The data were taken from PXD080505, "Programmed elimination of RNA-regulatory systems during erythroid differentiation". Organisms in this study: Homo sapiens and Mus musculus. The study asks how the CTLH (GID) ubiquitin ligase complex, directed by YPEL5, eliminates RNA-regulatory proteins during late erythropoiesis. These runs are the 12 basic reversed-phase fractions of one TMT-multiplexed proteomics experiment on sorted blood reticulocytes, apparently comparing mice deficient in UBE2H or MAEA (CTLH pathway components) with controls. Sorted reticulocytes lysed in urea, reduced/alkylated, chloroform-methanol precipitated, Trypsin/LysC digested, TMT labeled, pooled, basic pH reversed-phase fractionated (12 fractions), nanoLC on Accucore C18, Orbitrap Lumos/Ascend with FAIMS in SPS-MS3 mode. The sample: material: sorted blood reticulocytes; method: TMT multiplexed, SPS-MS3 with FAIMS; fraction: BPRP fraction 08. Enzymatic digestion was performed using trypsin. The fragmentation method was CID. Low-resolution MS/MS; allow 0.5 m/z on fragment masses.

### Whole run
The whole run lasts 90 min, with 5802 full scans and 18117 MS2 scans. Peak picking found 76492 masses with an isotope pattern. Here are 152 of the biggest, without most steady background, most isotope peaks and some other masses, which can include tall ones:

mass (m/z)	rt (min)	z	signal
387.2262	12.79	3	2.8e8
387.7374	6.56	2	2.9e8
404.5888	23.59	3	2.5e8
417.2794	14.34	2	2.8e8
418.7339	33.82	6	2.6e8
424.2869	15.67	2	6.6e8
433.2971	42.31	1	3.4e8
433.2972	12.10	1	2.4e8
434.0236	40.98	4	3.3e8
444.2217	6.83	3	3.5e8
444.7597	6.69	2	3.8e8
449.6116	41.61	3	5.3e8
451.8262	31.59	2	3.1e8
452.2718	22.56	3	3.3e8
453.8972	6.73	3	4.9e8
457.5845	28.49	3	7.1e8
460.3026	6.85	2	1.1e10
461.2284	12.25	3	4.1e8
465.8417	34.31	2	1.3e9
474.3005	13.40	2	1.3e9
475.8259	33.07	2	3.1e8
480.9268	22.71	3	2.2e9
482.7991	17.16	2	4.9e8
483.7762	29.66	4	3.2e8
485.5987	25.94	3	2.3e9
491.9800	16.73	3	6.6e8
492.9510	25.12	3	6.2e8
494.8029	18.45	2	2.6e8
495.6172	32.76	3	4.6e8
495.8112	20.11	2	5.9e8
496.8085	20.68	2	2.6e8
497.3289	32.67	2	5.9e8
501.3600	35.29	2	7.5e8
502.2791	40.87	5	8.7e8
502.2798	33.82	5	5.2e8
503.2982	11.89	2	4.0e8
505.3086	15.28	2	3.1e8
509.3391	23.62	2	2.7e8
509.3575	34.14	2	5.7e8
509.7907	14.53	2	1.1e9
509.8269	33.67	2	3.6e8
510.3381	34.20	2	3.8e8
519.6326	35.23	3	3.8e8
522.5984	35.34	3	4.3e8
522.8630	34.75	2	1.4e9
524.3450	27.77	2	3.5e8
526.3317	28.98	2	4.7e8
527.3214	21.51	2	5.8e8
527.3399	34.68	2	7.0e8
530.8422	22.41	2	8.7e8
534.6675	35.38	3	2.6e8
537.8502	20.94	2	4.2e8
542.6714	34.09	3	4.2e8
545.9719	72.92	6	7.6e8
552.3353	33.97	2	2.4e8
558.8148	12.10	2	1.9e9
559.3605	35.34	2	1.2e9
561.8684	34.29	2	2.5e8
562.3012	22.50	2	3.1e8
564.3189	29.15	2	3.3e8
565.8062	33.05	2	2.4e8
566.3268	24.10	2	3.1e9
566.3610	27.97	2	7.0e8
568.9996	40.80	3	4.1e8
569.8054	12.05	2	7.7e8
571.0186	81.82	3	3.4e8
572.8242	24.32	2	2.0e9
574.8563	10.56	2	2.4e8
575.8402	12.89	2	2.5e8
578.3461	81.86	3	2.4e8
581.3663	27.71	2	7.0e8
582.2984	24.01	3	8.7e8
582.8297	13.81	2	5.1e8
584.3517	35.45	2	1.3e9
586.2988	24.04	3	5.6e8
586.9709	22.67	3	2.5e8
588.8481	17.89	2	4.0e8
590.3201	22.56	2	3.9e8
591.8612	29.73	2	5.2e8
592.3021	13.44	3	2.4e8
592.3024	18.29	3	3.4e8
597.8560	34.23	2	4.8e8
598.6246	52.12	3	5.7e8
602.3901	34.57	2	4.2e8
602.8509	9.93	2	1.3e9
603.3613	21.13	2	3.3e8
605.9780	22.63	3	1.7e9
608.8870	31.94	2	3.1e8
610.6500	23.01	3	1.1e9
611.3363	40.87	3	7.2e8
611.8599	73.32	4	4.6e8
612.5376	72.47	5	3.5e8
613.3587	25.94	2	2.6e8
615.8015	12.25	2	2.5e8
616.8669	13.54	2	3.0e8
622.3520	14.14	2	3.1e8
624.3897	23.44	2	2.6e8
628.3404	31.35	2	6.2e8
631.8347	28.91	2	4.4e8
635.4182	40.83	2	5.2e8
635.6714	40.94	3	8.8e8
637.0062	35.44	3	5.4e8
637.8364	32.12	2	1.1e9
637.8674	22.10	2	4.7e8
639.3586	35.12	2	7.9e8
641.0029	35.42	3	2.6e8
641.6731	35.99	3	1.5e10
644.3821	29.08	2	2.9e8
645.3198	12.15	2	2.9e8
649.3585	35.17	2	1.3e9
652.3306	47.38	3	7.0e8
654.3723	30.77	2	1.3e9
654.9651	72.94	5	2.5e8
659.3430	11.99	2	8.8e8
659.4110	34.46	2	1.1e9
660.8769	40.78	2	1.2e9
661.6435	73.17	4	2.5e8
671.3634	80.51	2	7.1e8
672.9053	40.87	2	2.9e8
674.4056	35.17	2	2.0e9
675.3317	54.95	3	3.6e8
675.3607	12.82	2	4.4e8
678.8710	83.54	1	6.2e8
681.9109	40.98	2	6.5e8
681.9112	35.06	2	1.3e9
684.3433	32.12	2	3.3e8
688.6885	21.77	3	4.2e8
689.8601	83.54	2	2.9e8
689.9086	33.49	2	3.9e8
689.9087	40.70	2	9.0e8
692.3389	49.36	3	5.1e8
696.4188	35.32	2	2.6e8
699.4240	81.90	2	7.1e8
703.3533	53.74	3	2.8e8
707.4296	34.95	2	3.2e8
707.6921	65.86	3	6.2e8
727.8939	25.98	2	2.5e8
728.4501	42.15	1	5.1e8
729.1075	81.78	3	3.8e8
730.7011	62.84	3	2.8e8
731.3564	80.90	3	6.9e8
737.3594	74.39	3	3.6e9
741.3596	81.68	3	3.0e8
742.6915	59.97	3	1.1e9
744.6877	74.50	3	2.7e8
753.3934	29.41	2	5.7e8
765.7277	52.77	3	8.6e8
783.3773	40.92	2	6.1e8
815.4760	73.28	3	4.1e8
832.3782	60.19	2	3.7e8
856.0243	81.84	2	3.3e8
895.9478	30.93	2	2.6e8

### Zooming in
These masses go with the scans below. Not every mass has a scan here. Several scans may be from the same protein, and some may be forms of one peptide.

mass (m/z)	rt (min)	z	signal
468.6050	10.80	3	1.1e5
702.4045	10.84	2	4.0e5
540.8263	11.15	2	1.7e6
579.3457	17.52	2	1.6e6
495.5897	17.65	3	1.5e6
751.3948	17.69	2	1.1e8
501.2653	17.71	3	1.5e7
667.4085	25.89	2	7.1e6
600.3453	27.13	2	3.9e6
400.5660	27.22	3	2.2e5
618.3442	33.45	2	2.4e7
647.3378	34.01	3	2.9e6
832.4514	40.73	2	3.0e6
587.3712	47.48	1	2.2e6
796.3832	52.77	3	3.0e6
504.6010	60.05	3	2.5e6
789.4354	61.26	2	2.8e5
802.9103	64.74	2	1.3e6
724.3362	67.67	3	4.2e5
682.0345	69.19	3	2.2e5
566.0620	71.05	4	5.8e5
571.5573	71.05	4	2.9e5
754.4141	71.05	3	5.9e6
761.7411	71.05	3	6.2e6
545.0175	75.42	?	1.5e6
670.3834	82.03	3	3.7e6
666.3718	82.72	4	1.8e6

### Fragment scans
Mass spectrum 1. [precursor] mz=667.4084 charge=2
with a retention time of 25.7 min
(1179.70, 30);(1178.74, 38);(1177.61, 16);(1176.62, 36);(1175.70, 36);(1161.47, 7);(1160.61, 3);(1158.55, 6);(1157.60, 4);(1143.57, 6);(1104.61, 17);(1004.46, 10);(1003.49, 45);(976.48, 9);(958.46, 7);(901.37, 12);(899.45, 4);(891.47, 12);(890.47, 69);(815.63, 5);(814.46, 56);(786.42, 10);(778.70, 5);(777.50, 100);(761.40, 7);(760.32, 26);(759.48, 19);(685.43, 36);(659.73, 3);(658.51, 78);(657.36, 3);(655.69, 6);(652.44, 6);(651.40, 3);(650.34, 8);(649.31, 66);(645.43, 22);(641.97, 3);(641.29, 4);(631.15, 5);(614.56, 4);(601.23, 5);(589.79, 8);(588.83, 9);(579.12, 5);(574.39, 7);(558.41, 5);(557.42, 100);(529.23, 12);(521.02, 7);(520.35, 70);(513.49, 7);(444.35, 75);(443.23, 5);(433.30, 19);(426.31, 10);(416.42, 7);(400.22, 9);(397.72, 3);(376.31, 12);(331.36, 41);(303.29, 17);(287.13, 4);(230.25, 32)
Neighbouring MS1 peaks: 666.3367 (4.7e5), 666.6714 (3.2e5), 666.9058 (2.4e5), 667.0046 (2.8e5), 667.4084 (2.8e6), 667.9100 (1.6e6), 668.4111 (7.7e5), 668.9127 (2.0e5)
Candidate: [TMT6plex]-TLIQESGK[TMT6plex], 0.99
Protein: DNA excision repair protein ERCC-6-like (Ercc6l, Q8BHK9)
Marked peaks: 303.29 = a1; 331.36 = b1; 376.31 = y1; 426.31 = b2-H2O; 433.30 = y2; 444.35 = b2; 520.35 = y3; 557.42 = b3; 558.41 = b3 isotope; 649.31 = y4; 650.34 = y4 isotope; 658.51 = prec-H2O++; 685.43 = b4; 759.48 = y5-H2O; 760.32 = y5-NH3; 761.40 = y5-NH3 isotope; 777.50 = y5; 814.46 = b5; 815.63 = b5 isotope; 890.47 = y6; 891.47 = y6 isotope; 901.37 = b6; 958.46 = b7; 1003.49 = y7; 1004.46 = y7 isotope

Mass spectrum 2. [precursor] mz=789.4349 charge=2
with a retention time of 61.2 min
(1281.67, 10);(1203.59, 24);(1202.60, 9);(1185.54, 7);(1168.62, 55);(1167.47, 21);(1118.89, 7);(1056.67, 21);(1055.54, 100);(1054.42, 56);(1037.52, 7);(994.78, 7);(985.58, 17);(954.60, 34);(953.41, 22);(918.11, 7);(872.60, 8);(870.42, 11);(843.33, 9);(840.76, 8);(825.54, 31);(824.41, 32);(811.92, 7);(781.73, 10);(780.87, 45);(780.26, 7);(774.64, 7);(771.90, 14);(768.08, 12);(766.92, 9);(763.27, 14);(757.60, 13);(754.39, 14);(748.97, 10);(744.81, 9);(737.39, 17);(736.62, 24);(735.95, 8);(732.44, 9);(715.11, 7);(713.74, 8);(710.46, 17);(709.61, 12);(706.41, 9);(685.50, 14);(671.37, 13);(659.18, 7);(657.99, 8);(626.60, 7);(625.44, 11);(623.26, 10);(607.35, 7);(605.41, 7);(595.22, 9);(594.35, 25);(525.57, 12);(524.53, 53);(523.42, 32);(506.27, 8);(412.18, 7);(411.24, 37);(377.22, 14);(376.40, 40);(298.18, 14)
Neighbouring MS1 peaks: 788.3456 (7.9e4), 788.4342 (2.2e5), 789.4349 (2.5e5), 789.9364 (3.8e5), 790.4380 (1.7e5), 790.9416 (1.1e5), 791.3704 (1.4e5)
Candidate: SPLLITEDDAFK[TMT6plex], 0.99
Protein: Switch-associated protein 70 (Swap70, Q6A028)
Marked peaks: 298.18 = b3; 376.40 = y1; 377.22 = y1 isotope; 411.24 = b4; 412.18 = b4 isotope; 506.27 = b5-H2O or y2-NH3; 523.42 = y2; 594.35 = y3; 595.22 = y3 isotope; 607.35 = b6-H2O; 625.44 = b6; 754.39 = b7; 780.87 = prec-H2O++; 824.41 = y5; 953.41 = y6; 1054.42 = y7; 1055.54 = b10; 1056.67 = b10 isotope; 1167.47 = y8; 1185.54 = b11-NH3; 1202.60 = b11

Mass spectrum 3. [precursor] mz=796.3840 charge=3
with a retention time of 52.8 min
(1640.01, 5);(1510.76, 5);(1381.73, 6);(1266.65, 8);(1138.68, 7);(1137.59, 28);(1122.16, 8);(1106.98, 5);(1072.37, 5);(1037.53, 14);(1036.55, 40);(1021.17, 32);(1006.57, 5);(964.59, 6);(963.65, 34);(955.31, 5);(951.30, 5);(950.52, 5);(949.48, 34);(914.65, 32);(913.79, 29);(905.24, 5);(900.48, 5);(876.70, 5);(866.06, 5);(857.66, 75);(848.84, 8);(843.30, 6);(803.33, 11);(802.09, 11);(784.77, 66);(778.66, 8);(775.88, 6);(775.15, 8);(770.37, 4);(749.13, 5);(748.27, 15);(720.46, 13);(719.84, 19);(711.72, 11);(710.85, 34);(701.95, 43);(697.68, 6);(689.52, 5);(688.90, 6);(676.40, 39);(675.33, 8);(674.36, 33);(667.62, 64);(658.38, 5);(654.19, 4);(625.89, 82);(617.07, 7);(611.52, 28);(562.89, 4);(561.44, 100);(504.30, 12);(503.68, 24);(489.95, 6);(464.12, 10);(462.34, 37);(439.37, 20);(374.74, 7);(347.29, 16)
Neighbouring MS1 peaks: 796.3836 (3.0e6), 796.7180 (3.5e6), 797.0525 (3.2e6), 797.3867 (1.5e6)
Candidate: [TMT6plex]-AYFHEEDETSFQLVDTAR, 0.99
Protein: Eukaryotic translation initiation factor 3 subunit D (Eif3d, O70194)
Marked peaks: 347.29 = y3; 374.74 = b4++; 439.37 = b5++; 462.34 = y4; 464.12 = b2; 503.68 = b6++; 561.44 = y5; 611.52 = b3; 625.89 = b8++; 667.62 = b9-H2O++; 674.36 = y6; 675.33 = y6 isotope; 676.40 = b9++; 710.85 = b10-H2O++; 719.84 = b10++; 748.27 = b4; 749.13 = b4 isotope; 857.66 = b12++; 913.79 = b13++; 949.48 = y8; 950.52 = y8 isotope; 963.65 = b14++; 1006.57 = b6; 1021.17 = b15++; 1036.55 = y9; 1037.53 = y9 isotope; 1106.98 = b17++; 1137.59 = y10; 1138.68 = y10 isotope; 1266.65 = y11; 1381.73 = y12; 1510.76 = y13

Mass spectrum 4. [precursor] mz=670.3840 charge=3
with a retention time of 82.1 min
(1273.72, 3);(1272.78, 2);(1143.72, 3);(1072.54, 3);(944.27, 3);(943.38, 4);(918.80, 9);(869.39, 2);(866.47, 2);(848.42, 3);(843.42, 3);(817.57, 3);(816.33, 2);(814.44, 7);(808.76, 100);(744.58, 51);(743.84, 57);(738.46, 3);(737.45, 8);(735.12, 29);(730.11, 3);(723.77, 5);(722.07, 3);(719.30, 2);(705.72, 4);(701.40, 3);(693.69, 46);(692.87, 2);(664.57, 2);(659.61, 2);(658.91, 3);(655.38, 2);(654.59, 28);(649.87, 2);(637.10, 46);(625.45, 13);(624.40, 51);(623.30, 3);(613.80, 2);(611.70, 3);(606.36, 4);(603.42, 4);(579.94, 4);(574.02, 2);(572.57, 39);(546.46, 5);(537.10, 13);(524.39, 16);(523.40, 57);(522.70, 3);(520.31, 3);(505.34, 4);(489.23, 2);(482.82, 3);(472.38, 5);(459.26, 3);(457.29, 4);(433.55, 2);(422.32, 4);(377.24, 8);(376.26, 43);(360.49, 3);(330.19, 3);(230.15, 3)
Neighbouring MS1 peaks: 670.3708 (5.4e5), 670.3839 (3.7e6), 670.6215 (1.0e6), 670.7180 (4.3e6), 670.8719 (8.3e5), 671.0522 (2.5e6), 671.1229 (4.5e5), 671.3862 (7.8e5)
Candidate: [TMT6plex]-VQPFLEEAEITFK[TMT6plex], 0.99
Protein: Sphingosine kinase 1 (Sphk1, Q8CI15)
Marked peaks: 376.26 = y1; 377.24 = y1 isotope; 457.29 = b2; 472.38 = b6++; 505.34 = y2-H2O; 523.40 = y2; 524.39 = y2 isotope; 537.10 = b7++; 572.57 = b8++; 606.36 = y3-H2O; 624.40 = y3; 625.45 = y3 isotope; 637.10 = b9++; 654.59 = y9++; 693.69 = b10++; 701.40 = b4; 735.12 = b11-H2O++; 737.45 = y4; 738.46 = y4 isotope; 743.84 = b11++; 808.76 = b12-H2O++; 814.44 = b5; 817.57 = b12++; 848.42 = y5-H2O; 866.47 = y5; 1072.54 = b7; 1143.72 = b8; 1272.78 = b9

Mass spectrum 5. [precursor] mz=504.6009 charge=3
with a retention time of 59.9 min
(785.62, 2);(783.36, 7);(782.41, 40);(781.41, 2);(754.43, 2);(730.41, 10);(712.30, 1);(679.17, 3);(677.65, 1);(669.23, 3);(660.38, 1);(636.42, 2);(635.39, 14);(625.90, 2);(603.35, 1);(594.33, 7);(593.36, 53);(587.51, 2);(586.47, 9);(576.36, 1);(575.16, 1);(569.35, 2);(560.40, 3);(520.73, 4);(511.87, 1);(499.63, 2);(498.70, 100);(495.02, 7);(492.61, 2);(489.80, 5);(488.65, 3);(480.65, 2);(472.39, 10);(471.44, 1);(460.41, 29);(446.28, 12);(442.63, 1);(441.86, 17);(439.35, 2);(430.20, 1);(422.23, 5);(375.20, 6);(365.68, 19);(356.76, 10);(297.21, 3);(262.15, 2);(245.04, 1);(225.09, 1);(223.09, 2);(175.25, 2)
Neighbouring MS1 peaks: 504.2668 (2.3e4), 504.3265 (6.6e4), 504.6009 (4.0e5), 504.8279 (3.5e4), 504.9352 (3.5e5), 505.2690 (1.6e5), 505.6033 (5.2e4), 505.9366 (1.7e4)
Candidate: [TMT6plex]-LEYFHSMLSR, 0.99
Protein: Inhibitor of Bruton tyrosine kinase (Ibtk, Q6ZPR6)
Marked peaks: 297.21 = y5++; 356.76 = y6-H2O++; 365.68 = y6++; 375.20 = y3; 460.41 = b5++; 472.39 = b2; 495.02 = b6-H2O++; 498.70 = prec-H2O+++; 520.73 = y8++; 560.40 = b7-H2O++; 593.36 = y5; 594.33 = y5 isotope; 635.39 = b3; 636.42 = b3 isotope; 669.23 = b9++; 730.41 = y6; 782.41 = b4; 783.36 = b4 isotope

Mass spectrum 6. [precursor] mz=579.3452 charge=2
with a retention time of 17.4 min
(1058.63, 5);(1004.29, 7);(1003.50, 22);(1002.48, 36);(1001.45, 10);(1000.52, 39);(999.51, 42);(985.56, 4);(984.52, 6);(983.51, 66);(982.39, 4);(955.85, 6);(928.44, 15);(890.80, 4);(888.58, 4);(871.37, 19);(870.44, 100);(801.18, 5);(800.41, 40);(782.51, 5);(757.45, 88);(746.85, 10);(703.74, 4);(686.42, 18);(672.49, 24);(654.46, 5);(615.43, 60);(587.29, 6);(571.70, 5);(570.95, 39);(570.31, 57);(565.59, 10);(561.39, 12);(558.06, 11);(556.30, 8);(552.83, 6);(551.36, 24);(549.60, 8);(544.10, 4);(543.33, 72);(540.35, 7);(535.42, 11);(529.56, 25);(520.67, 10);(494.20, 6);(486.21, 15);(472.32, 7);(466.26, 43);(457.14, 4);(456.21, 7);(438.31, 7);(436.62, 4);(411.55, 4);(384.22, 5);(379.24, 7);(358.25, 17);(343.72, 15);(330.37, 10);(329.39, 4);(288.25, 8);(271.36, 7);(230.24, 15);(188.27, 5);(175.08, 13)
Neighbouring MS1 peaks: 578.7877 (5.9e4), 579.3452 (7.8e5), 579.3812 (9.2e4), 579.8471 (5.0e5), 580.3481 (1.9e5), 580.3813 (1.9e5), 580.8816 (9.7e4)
Candidate: [TMT6plex]-QQEAALIR, 0.99
Protein: Inhibitor of Bruton tyrosine kinase (Ibtk, Q6ZPR6)
Marked peaks: 175.08 = y1; 288.25 = y2; 358.25 = b1; 384.22 = y3-NH3; 472.32 = y4; 486.21 = b2; 543.33 = y5; 570.31 = prec-H2O++; 587.29 = a3; 615.43 = b3; 654.46 = y6-H2O; 672.49 = y6; 686.42 = b4; 757.45 = b5; 782.51 = y7-H2O; 800.41 = y7; 870.44 = b6; 871.37 = b6 isotope; 983.51 = b7; 984.52 = b7 isotope

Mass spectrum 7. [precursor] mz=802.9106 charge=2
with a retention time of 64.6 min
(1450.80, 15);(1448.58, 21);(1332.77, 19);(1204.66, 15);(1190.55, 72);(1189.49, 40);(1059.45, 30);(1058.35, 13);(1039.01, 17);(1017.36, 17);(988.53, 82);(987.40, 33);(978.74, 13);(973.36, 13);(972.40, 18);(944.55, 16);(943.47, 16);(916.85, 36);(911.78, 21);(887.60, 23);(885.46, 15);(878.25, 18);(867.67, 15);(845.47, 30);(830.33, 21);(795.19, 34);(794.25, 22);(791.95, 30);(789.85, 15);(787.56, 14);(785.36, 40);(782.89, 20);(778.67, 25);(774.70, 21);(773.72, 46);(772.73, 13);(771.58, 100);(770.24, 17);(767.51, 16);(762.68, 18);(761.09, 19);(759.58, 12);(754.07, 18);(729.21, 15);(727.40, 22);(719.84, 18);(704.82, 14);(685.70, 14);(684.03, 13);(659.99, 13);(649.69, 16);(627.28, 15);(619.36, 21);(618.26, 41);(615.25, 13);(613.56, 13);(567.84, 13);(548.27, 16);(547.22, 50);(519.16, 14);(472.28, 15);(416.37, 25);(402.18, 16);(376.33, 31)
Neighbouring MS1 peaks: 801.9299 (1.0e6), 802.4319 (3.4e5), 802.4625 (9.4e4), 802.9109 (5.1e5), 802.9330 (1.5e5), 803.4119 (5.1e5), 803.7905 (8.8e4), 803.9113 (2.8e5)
Candidate: no peptide assigned

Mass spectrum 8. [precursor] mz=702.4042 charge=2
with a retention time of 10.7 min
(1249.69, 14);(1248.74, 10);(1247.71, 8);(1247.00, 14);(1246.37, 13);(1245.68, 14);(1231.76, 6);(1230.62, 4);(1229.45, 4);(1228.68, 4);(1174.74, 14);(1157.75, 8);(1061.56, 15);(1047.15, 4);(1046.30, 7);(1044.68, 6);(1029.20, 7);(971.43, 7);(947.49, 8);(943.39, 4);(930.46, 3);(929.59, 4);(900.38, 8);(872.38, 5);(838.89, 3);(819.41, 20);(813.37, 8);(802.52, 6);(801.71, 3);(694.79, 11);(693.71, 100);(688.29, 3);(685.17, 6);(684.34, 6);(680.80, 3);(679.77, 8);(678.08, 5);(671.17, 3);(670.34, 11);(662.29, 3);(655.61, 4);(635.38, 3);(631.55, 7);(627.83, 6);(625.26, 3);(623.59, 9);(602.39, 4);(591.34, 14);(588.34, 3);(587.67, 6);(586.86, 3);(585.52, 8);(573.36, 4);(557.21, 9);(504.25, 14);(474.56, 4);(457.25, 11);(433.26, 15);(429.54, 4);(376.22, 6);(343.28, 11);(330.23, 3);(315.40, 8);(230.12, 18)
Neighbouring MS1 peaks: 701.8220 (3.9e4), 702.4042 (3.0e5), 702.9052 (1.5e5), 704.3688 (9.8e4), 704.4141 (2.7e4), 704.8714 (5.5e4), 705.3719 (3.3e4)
Candidate: [TMT6plex]-LNQNNSAGK[TMT6plex], 0.99
Protein: Centrosomal protein of 41 kDa (Cep41, Q99NF3)
Marked peaks: 343.28 = b1; 376.22 = y1; 433.26 = y2; 457.25 = b2; 504.25 = y3; 557.21 = a3; 573.36 = y4-H2O; 591.34 = y4; 688.29 = y5-NH3; 693.71 = prec-H2O++; 813.37 = b5; 819.41 = y6; 900.38 = b6; 947.49 = y7; 971.43 = b7; 1061.56 = y8

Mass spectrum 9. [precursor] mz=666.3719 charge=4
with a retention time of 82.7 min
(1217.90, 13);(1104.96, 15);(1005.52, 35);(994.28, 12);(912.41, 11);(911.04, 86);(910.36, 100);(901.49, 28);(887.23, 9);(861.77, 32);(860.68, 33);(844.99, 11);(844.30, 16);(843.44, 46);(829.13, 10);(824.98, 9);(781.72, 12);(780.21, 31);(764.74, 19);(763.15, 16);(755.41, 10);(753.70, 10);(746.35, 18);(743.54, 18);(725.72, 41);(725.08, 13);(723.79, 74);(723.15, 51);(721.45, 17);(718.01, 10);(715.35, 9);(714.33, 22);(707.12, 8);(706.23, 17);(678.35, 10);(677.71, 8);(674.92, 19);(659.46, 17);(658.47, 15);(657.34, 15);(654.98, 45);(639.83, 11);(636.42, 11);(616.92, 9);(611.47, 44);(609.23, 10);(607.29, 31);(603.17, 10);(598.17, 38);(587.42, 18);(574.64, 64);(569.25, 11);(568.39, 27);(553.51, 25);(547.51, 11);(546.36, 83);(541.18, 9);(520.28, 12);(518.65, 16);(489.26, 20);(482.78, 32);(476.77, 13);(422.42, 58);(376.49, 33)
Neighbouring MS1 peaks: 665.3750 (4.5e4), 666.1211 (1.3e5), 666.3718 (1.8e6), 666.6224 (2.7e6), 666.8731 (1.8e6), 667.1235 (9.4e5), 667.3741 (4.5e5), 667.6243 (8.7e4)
Candidate: unidentified

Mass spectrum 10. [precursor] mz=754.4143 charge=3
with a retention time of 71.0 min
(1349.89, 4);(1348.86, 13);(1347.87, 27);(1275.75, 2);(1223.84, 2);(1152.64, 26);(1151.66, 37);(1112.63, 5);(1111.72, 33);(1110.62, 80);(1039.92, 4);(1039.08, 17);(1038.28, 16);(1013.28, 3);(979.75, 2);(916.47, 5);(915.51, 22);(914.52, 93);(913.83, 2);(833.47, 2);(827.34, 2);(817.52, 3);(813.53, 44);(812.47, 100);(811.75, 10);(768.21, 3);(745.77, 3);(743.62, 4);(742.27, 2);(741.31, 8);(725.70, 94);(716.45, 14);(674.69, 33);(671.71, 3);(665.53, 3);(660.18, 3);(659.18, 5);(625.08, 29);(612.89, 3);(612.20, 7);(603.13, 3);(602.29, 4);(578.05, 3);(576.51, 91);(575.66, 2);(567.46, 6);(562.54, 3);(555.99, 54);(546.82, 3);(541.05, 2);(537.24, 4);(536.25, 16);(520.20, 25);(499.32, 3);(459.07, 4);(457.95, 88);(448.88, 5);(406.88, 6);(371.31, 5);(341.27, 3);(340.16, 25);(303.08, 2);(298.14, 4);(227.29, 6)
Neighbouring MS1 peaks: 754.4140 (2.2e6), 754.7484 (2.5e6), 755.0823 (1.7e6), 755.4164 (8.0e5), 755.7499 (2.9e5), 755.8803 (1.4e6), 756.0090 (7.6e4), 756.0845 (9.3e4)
Candidate: [TMT6plex]-GIVNGAAPELPVPTGGPMAGAR, 0.99
Protein: V-type proton ATPase subunit B, brain isoform (Atp6v1b2, P62814)
Marked peaks: 303.08 = y3; 457.95 = y10++; 499.32 = b3; 520.20 = b9++; 555.99 = y12++; 576.51 = b10++; 602.29 = y6; 625.08 = b11++; 665.53 = b12-H2O++; 674.69 = b12++; 716.45 = y8; 725.70 = y15++; 741.31 = b6; 742.27 = b6 isotope; 812.47 = b7; 813.53 = b7 isotope; 817.52 = y9; 914.52 = y10; 915.51 = y10 isotope; 1110.62 = y12; 1111.72 = y12 isotope; 1151.66 = b10; 1152.64 = b10 isotope; 1223.84 = y13; 1347.87 = b12; 1348.86 = b12 isotope

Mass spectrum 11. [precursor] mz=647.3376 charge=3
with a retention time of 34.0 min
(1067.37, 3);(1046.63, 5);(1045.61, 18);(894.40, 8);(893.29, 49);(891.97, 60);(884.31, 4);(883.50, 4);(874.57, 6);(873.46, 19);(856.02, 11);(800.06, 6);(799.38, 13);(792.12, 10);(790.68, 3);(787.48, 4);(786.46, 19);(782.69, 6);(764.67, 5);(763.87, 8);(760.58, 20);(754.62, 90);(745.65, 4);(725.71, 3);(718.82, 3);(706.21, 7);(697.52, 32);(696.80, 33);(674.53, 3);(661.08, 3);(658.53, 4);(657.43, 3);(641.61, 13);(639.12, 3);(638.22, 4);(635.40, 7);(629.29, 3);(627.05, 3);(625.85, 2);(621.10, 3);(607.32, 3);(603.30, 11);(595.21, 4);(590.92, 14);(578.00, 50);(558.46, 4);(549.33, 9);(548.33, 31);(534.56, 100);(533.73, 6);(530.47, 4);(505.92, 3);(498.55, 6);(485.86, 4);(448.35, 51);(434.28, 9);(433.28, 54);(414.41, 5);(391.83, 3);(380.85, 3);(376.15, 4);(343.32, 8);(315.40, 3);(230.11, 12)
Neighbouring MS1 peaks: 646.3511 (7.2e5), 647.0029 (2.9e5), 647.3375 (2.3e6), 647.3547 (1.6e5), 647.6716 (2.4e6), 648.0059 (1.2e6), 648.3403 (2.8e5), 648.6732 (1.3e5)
Candidate: [TMT6plex]-LASGVEGSDIPDDGK[TMT6plex] and a sodium ion in place of a proton (+21.982 Da), position not fixed by the fragments, 0.90
Protein: Serine/threonine-protein kinase OSR1 (Oxsr1, Q6P9R2)
Marked peaks: 343.32 = b1; 414.41 = b2; 433.28 = y2; 434.28 = y2 isotope; 505.92 = y7++; 534.56 = b9++; 548.33 = y3; 558.46 = b4; 578.00 = y9++; 590.92 = b10++; 641.61 = prec-H2O+++; 657.43 = b5; 696.80 = b12++; 754.62 = b13++; 760.58 = y5; 763.87 = y13++; 786.46 = b6; 787.48 = b6 isotope; 799.38 = y14++; 873.46 = y6; 874.57 = y6 isotope

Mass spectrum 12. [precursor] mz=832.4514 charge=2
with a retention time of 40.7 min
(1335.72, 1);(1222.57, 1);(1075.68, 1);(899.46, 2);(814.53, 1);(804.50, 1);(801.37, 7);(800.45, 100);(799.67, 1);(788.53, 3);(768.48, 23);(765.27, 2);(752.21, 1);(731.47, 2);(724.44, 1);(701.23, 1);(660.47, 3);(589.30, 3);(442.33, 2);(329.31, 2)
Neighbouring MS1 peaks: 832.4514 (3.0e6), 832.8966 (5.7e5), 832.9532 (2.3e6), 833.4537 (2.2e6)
Candidate: [TMT6plex]-VIFYM[Oxidation]GAM[Oxidation]NK[TMT6plex], 0.90
Protein: Large neutral amino acids transporter small subunit 3 (Slc43a1, Q8BSM7)
Marked peaks: 329.31 = b1; 442.33 = b2; 589.30 = b3; 899.46 = b5

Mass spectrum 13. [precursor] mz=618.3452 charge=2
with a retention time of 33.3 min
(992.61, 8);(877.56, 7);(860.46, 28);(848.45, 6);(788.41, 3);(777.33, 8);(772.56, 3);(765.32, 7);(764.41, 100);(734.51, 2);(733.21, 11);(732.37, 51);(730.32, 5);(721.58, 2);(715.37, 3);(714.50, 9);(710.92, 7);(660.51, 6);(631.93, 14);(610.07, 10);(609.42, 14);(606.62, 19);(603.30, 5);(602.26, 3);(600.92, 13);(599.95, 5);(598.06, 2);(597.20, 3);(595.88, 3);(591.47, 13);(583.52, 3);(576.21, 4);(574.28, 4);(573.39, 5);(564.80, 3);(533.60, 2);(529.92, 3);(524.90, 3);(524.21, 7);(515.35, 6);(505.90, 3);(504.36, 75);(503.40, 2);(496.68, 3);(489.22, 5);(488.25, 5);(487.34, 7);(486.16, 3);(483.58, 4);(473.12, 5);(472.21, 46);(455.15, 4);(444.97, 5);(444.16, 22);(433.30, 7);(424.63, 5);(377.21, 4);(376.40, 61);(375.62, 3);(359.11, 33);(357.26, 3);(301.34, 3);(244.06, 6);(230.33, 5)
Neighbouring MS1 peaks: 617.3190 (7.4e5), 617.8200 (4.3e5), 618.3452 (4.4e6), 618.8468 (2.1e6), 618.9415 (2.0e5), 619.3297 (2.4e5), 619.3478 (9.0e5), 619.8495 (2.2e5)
Candidate: DQDIFIQK[TMT6plex], 0.98
Protein: Biliverdin reductase A (Blvra, Q9CY64)
Marked peaks: 244.06 = b2; 359.11 = b3; 376.40 = y1; 377.21 = y1 isotope; 444.16 = a4; 455.15 = b4-NH3; 472.21 = b4; 473.12 = b4 isotope; 487.34 = y2-NH3; 504.36 = y2; 602.26 = b5-NH3; 609.42 = prec-H2O++; 714.50 = b6-H2O; 732.37 = b6; 733.21 = b6 isotope; 764.41 = y4; 765.32 = y4 isotope; 860.46 = b7; 877.56 = y5; 992.61 = y6

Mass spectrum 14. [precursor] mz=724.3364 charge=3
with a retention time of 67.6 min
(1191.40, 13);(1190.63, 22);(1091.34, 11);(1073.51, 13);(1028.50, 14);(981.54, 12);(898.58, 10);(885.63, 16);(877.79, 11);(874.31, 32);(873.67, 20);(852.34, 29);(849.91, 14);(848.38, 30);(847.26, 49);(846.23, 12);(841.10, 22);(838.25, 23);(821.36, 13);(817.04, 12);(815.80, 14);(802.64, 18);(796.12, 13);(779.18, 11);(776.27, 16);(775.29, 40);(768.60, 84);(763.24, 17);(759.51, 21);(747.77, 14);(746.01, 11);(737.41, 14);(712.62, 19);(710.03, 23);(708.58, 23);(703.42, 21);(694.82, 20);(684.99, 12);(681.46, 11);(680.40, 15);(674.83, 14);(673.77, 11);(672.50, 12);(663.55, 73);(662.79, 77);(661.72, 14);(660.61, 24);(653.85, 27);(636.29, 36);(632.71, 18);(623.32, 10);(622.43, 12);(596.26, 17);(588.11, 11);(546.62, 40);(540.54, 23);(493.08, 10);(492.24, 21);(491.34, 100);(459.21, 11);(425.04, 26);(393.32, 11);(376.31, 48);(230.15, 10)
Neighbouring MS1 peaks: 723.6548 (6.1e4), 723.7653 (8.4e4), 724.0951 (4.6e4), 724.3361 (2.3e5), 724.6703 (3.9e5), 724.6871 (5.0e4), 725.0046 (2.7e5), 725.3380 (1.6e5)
Candidate: YNFPNPNPFVEDDMDK[TMT6plex], 0.99
Protein: Eukaryotic translation initiation factor 3 subunit D (Eif3d, O70194)
Marked peaks: 376.31 = y1; 425.04 = b3; 491.34 = y2; 492.24 = y2 isotope; 546.62 = b9++; 622.43 = y3; 636.29 = b5; 660.61 = b11++; 662.79 = y9++; 737.41 = y4; 768.60 = y11++; 775.29 = b13++; 841.10 = b14++; 847.26 = b7; 848.38 = b7 isotope; 852.34 = y5; 874.31 = y13++; 898.58 = b15++; 981.54 = y6; 1073.51 = b9-H2O; 1091.34 = b9; 1190.63 = b10

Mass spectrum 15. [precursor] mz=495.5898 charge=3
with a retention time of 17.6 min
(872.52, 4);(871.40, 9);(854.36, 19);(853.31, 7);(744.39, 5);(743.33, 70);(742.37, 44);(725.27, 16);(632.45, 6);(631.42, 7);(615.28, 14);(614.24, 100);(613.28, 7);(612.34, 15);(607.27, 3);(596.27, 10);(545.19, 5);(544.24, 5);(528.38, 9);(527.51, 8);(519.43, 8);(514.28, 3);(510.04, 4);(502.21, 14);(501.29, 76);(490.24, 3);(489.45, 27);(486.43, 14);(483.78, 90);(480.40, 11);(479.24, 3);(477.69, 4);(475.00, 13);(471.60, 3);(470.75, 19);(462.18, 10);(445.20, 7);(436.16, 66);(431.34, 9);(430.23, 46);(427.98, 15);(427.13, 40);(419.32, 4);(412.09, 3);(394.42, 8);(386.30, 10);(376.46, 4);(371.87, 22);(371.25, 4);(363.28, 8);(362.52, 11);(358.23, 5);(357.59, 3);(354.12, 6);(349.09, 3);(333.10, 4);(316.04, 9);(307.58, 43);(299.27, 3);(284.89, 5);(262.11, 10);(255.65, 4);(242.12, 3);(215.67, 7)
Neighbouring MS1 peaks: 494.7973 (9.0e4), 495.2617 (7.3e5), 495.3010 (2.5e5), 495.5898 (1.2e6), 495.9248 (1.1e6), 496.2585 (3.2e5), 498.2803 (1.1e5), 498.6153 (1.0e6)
Candidate: [TMT6plex]-GVDLQ[Ammonia-loss]ESNPASR, 0.60
Protein: Ras-related protein Rab-5C (Rab5c, P35278), if the peptide is right
Marked peaks: 262.11 = y2; 316.04 = y6++ or y3-NH3; 333.10 = y3; 358.23 = a2; 371.87 = y7-H2O++; 386.30 = b2; 430.23 = y4; 431.34 = y4 isotope; 436.16 = y8++; 462.18 = b7-H2O++; 501.29 = b3; 502.21 = b3 isotope; 528.38 = b8++; 544.24 = y5; 596.27 = b4-H2O; 612.34 = b10++; 614.24 = b4; 615.28 = b4 isotope; 631.42 = y6; 725.27 = b5; 854.36 = b6; 871.40 = y8; 872.52 = y8 isotope

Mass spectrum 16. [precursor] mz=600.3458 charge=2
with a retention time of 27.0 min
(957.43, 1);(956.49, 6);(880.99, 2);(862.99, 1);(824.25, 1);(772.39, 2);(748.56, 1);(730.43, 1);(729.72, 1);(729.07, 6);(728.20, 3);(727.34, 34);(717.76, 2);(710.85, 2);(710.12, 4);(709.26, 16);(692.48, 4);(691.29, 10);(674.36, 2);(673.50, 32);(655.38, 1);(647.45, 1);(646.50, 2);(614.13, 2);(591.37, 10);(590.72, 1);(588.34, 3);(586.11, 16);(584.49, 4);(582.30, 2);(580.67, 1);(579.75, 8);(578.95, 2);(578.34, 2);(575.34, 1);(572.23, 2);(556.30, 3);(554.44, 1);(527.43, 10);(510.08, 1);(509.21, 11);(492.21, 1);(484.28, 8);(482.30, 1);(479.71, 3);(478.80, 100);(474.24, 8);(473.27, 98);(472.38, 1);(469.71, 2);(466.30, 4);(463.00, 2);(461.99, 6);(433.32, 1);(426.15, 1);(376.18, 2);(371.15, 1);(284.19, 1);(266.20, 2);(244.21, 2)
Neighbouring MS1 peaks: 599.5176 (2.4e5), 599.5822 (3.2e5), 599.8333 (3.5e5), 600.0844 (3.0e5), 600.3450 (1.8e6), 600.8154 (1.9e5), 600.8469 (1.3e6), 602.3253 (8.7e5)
Candidate: NEPSVSIPK[TMT6plex], 0.99
Protein: Protein PRRC2C (Prrc2c, Q3TLH4)
Marked peaks: 244.21 = b2; 376.18 = y1; 473.27 = y2; 474.24 = y2 isotope; 478.80 = y7++; 509.21 = b5-H2O; 527.43 = b5; 586.11 = y3 or a6; 591.37 = prec-H2O++; 614.13 = b6; 673.50 = y4; 674.36 = y4 isotope; 709.26 = b7-H2O; 710.12 = b7-H2O isotope; 727.34 = b7; 728.20 = b7 isotope; 772.39 = y5; 956.49 = y7; 957.43 = y7 isotope

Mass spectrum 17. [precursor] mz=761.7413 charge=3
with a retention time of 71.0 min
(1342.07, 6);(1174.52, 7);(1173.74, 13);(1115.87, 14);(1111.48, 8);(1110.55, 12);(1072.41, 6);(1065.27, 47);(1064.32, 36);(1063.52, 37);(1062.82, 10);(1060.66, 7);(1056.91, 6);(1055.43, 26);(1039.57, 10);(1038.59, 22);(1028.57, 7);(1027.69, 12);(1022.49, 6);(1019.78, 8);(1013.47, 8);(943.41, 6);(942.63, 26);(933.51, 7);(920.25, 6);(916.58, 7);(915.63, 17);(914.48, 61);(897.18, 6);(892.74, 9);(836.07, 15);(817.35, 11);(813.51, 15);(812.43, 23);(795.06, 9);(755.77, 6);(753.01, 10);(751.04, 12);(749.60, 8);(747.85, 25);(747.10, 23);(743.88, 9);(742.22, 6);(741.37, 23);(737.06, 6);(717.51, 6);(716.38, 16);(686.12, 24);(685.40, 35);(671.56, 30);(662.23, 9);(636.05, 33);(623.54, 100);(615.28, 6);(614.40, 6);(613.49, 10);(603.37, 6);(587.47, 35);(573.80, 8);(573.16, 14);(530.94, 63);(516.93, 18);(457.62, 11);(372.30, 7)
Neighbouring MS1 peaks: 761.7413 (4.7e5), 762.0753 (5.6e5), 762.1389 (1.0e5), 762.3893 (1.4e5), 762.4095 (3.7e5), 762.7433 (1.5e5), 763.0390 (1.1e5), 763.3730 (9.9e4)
Relative to scan 10, this peptide measures about 21.98 Da heavier. Shared peaks include scan 10's b6, b7, y8, y9, y10 and y12. Shifted by that mass, divided by the ion's charge: that scan's b9++ to 530.94, b10 to 1173.74, b10++ to 587.47, b11++ to 636.05, b12++ to 685.40.
Candidate: [TMT6plex]-GIVNGAAPELPVPTGGPMAGAR with a sodium ion in place of a proton (+21.982 Da) (unlocalised), 0.90
Protein: V-type proton ATPase subunit B, brain isoform (Atp6v1b2, P62814)
Marked peaks: 372.30 = a2; 530.94 = b9++; 587.47 = b10++; 603.37 = y13-H2O++; 613.49 = b4; 636.05 = b11++; 685.40 = b12++; 716.38 = y8; 717.51 = y8 isotope; 741.37 = b6; 742.22 = b6 isotope; 755.77 = prec-H2O+++; 812.43 = b7; 813.51 = b7 isotope; 817.35 = y9; 836.07 = y18++; 914.48 = y10; 915.63 = y10 isotope; 933.51 = y20-H2O++; 942.63 = y20++; 1013.47 = y11; 1019.78 = b20++; 1055.43 = b21++; 1060.66 = b9; 1110.55 = y12; 1111.48 = y12 isotope; 1173.74 = b10

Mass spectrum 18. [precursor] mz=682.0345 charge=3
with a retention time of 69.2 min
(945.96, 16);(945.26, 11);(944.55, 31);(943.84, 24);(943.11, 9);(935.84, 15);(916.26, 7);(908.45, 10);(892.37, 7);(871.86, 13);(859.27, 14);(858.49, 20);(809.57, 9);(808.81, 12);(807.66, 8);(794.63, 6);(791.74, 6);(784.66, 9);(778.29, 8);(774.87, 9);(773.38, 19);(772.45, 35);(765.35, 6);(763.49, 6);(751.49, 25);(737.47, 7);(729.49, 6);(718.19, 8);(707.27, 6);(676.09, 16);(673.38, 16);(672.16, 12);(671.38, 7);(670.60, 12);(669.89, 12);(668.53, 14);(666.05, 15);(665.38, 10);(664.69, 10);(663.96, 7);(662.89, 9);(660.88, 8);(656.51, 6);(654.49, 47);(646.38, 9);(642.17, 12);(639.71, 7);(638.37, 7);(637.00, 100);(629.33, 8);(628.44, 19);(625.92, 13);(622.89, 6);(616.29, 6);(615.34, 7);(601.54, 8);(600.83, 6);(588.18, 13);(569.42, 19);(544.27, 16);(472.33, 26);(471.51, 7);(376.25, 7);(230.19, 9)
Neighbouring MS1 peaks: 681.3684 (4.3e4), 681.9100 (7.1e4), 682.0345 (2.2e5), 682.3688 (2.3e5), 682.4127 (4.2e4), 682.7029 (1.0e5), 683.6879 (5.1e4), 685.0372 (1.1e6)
Candidate: [TMT6plex]-VVSIYGSSIDVELQQR + a sodium ion in place of a proton (+21.982 Da) (site open), 0.90
Protein: AP-1 complex subunit gamma-1 (Ap1g1, P22892)
Marked peaks: 544.27 = y4; 628.44 = b4; 629.33 = b4 isotope; 637.00 = b10++; 673.38 = y5; 676.09 = prec-H2O+++; 763.49 = a5; 765.35 = y13++; 772.45 = y6; 773.38 = y6 isotope; 807.66 = b13++; 808.81 = y14++; 858.49 = y15++; 935.84 = b15++

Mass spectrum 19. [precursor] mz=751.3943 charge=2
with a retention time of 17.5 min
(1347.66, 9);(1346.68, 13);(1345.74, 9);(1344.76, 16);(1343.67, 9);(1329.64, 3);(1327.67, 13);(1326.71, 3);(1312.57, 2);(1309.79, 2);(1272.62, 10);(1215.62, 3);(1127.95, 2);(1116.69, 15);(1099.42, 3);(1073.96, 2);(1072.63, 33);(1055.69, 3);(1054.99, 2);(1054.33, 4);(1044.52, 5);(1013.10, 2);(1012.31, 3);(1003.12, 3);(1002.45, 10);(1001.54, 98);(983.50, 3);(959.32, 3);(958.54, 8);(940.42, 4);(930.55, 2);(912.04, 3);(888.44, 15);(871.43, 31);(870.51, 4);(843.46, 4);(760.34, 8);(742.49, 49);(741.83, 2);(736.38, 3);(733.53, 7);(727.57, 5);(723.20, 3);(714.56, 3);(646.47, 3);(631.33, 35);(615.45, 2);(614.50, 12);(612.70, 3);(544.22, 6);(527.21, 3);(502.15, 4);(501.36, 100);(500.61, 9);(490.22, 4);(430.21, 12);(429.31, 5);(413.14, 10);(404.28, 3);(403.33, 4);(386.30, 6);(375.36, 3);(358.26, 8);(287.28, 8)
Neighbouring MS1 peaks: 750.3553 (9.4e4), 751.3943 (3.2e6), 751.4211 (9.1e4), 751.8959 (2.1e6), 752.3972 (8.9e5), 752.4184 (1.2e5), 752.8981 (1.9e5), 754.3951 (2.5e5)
Candidate: [TMT6plex]-GVDLQESNPASR, 0.99
Protein: Ras-related protein Rab-5C (Rab5c, P35278)
Marked peaks: 287.28 = b1; 358.26 = a2; 386.30 = b2; 430.21 = y4; 501.36 = b3; 527.21 = y5-NH3; 544.22 = y5; 614.50 = b4; 615.45 = b4 isotope; 631.33 = y6; 714.56 = a5; 760.34 = y7; 870.51 = y8-H2O; 871.43 = b6; 888.44 = y8; 930.55 = a7; 958.54 = b7; 983.50 = y9-H2O; 1001.54 = y9; 1002.45 = y9 isotope; 1055.69 = b8-NH3; 1072.63 = b8; 1116.69 = y10; 1215.62 = y11; 1309.79 = b11-H2O; 1327.67 = b11

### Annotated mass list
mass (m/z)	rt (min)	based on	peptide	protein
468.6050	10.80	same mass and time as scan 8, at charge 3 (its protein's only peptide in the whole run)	[TMT6plex]-LNQNNSAGK[TMT6plex]	Cep41 (rests on one peptide)
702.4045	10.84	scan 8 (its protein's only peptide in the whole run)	[TMT6plex]-LNQNNSAGK[TMT6plex]	Cep41 (rests on one peptide)
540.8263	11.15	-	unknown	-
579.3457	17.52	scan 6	[TMT6plex]-QQEAALIR	Ibtk
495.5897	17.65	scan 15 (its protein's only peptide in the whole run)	[TMT6plex]-GVDLQ[Ammonia-loss]ESNPASR (uncertain)	Rab5c, if the peptide is right (rests on one peptide)
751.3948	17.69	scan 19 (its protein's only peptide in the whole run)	[TMT6plex]-GVDLQESNPASR	Rab5c (rests on one peptide)
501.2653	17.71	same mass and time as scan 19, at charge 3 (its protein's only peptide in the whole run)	[TMT6plex]-GVDLQESNPASR	Rab5c (rests on one peptide)
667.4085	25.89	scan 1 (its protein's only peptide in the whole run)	[TMT6plex]-TLIQESGK[TMT6plex]	Ercc6l (rests on one peptide)
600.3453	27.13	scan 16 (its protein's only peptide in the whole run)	NEPSVSIPK[TMT6plex]	Prrc2c (rests on one peptide)
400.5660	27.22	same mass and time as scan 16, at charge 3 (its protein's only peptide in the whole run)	NEPSVSIPK[TMT6plex]	Prrc2c (rests on one peptide)
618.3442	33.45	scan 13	DQDIFIQK[TMT6plex]	Blvra
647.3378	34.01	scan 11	[TMT6plex]-LASGVEGSDIPDDGK[TMT6plex] plus a sodium ion in place of a proton (+21.982 Da), site not determined	Oxsr1
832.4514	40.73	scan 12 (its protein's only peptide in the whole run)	[TMT6plex]-VIFYM[Oxidation]GAM[Oxidation]NK[TMT6plex]	Slc43a1 (rests on one peptide)
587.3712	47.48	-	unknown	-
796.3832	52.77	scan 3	[TMT6plex]-AYFHEEDETSFQLVDTAR	Eif3d
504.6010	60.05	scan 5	[TMT6plex]-LEYFHSMLSR	Ibtk
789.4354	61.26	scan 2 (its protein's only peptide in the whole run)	SPLLITEDDAFK[TMT6plex]	Swap70 (rests on one peptide)
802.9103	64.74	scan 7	unknown	-
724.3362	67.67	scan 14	YNFPNPNPFVEDDMDK[TMT6plex]	Eif3d
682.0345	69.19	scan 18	[TMT6plex]-VVSIYGSSIDVELQQR, carrying a sodium ion in place of a proton (+21.982 Da) at an undetermined site	Ap1g1
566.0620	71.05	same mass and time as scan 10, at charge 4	[TMT6plex]-GIVNGAAPELPVPTGGPMAGAR	Atp6v1b2
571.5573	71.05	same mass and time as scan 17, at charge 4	[TMT6plex]-GIVNGAAPELPVPTGGPMAGAR, carrying a sodium ion in place of a proton (+21.982 Da) at an undetermined site	Atp6v1b2
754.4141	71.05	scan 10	[TMT6plex]-GIVNGAAPELPVPTGGPMAGAR	Atp6v1b2
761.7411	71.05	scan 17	[TMT6plex]-GIVNGAAPELPVPTGGPMAGAR with a sodium ion in place of a proton (+21.982 Da) (unlocalised)	Atp6v1b2
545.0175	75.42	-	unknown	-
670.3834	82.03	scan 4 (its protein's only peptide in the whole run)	[TMT6plex]-VQPFLEEAEITFK[TMT6plex]	Sphk1 (rests on one peptide)
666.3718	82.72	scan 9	unknown	-

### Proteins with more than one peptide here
- Scans 3 and 14: 2 peptides of Eukaryotic translation initiation factor 3 subunit D (Eif3d, O70194). These scans cover residues 70-87 and 335-350 of its 548 residues.
- Scans 5 and 6: 2 peptides of Inhibitor of Bruton tyrosine kinase (Ibtk, Q6ZPR6). These scans cover residues 792-801 and 1292-1299 of its 1352 residues.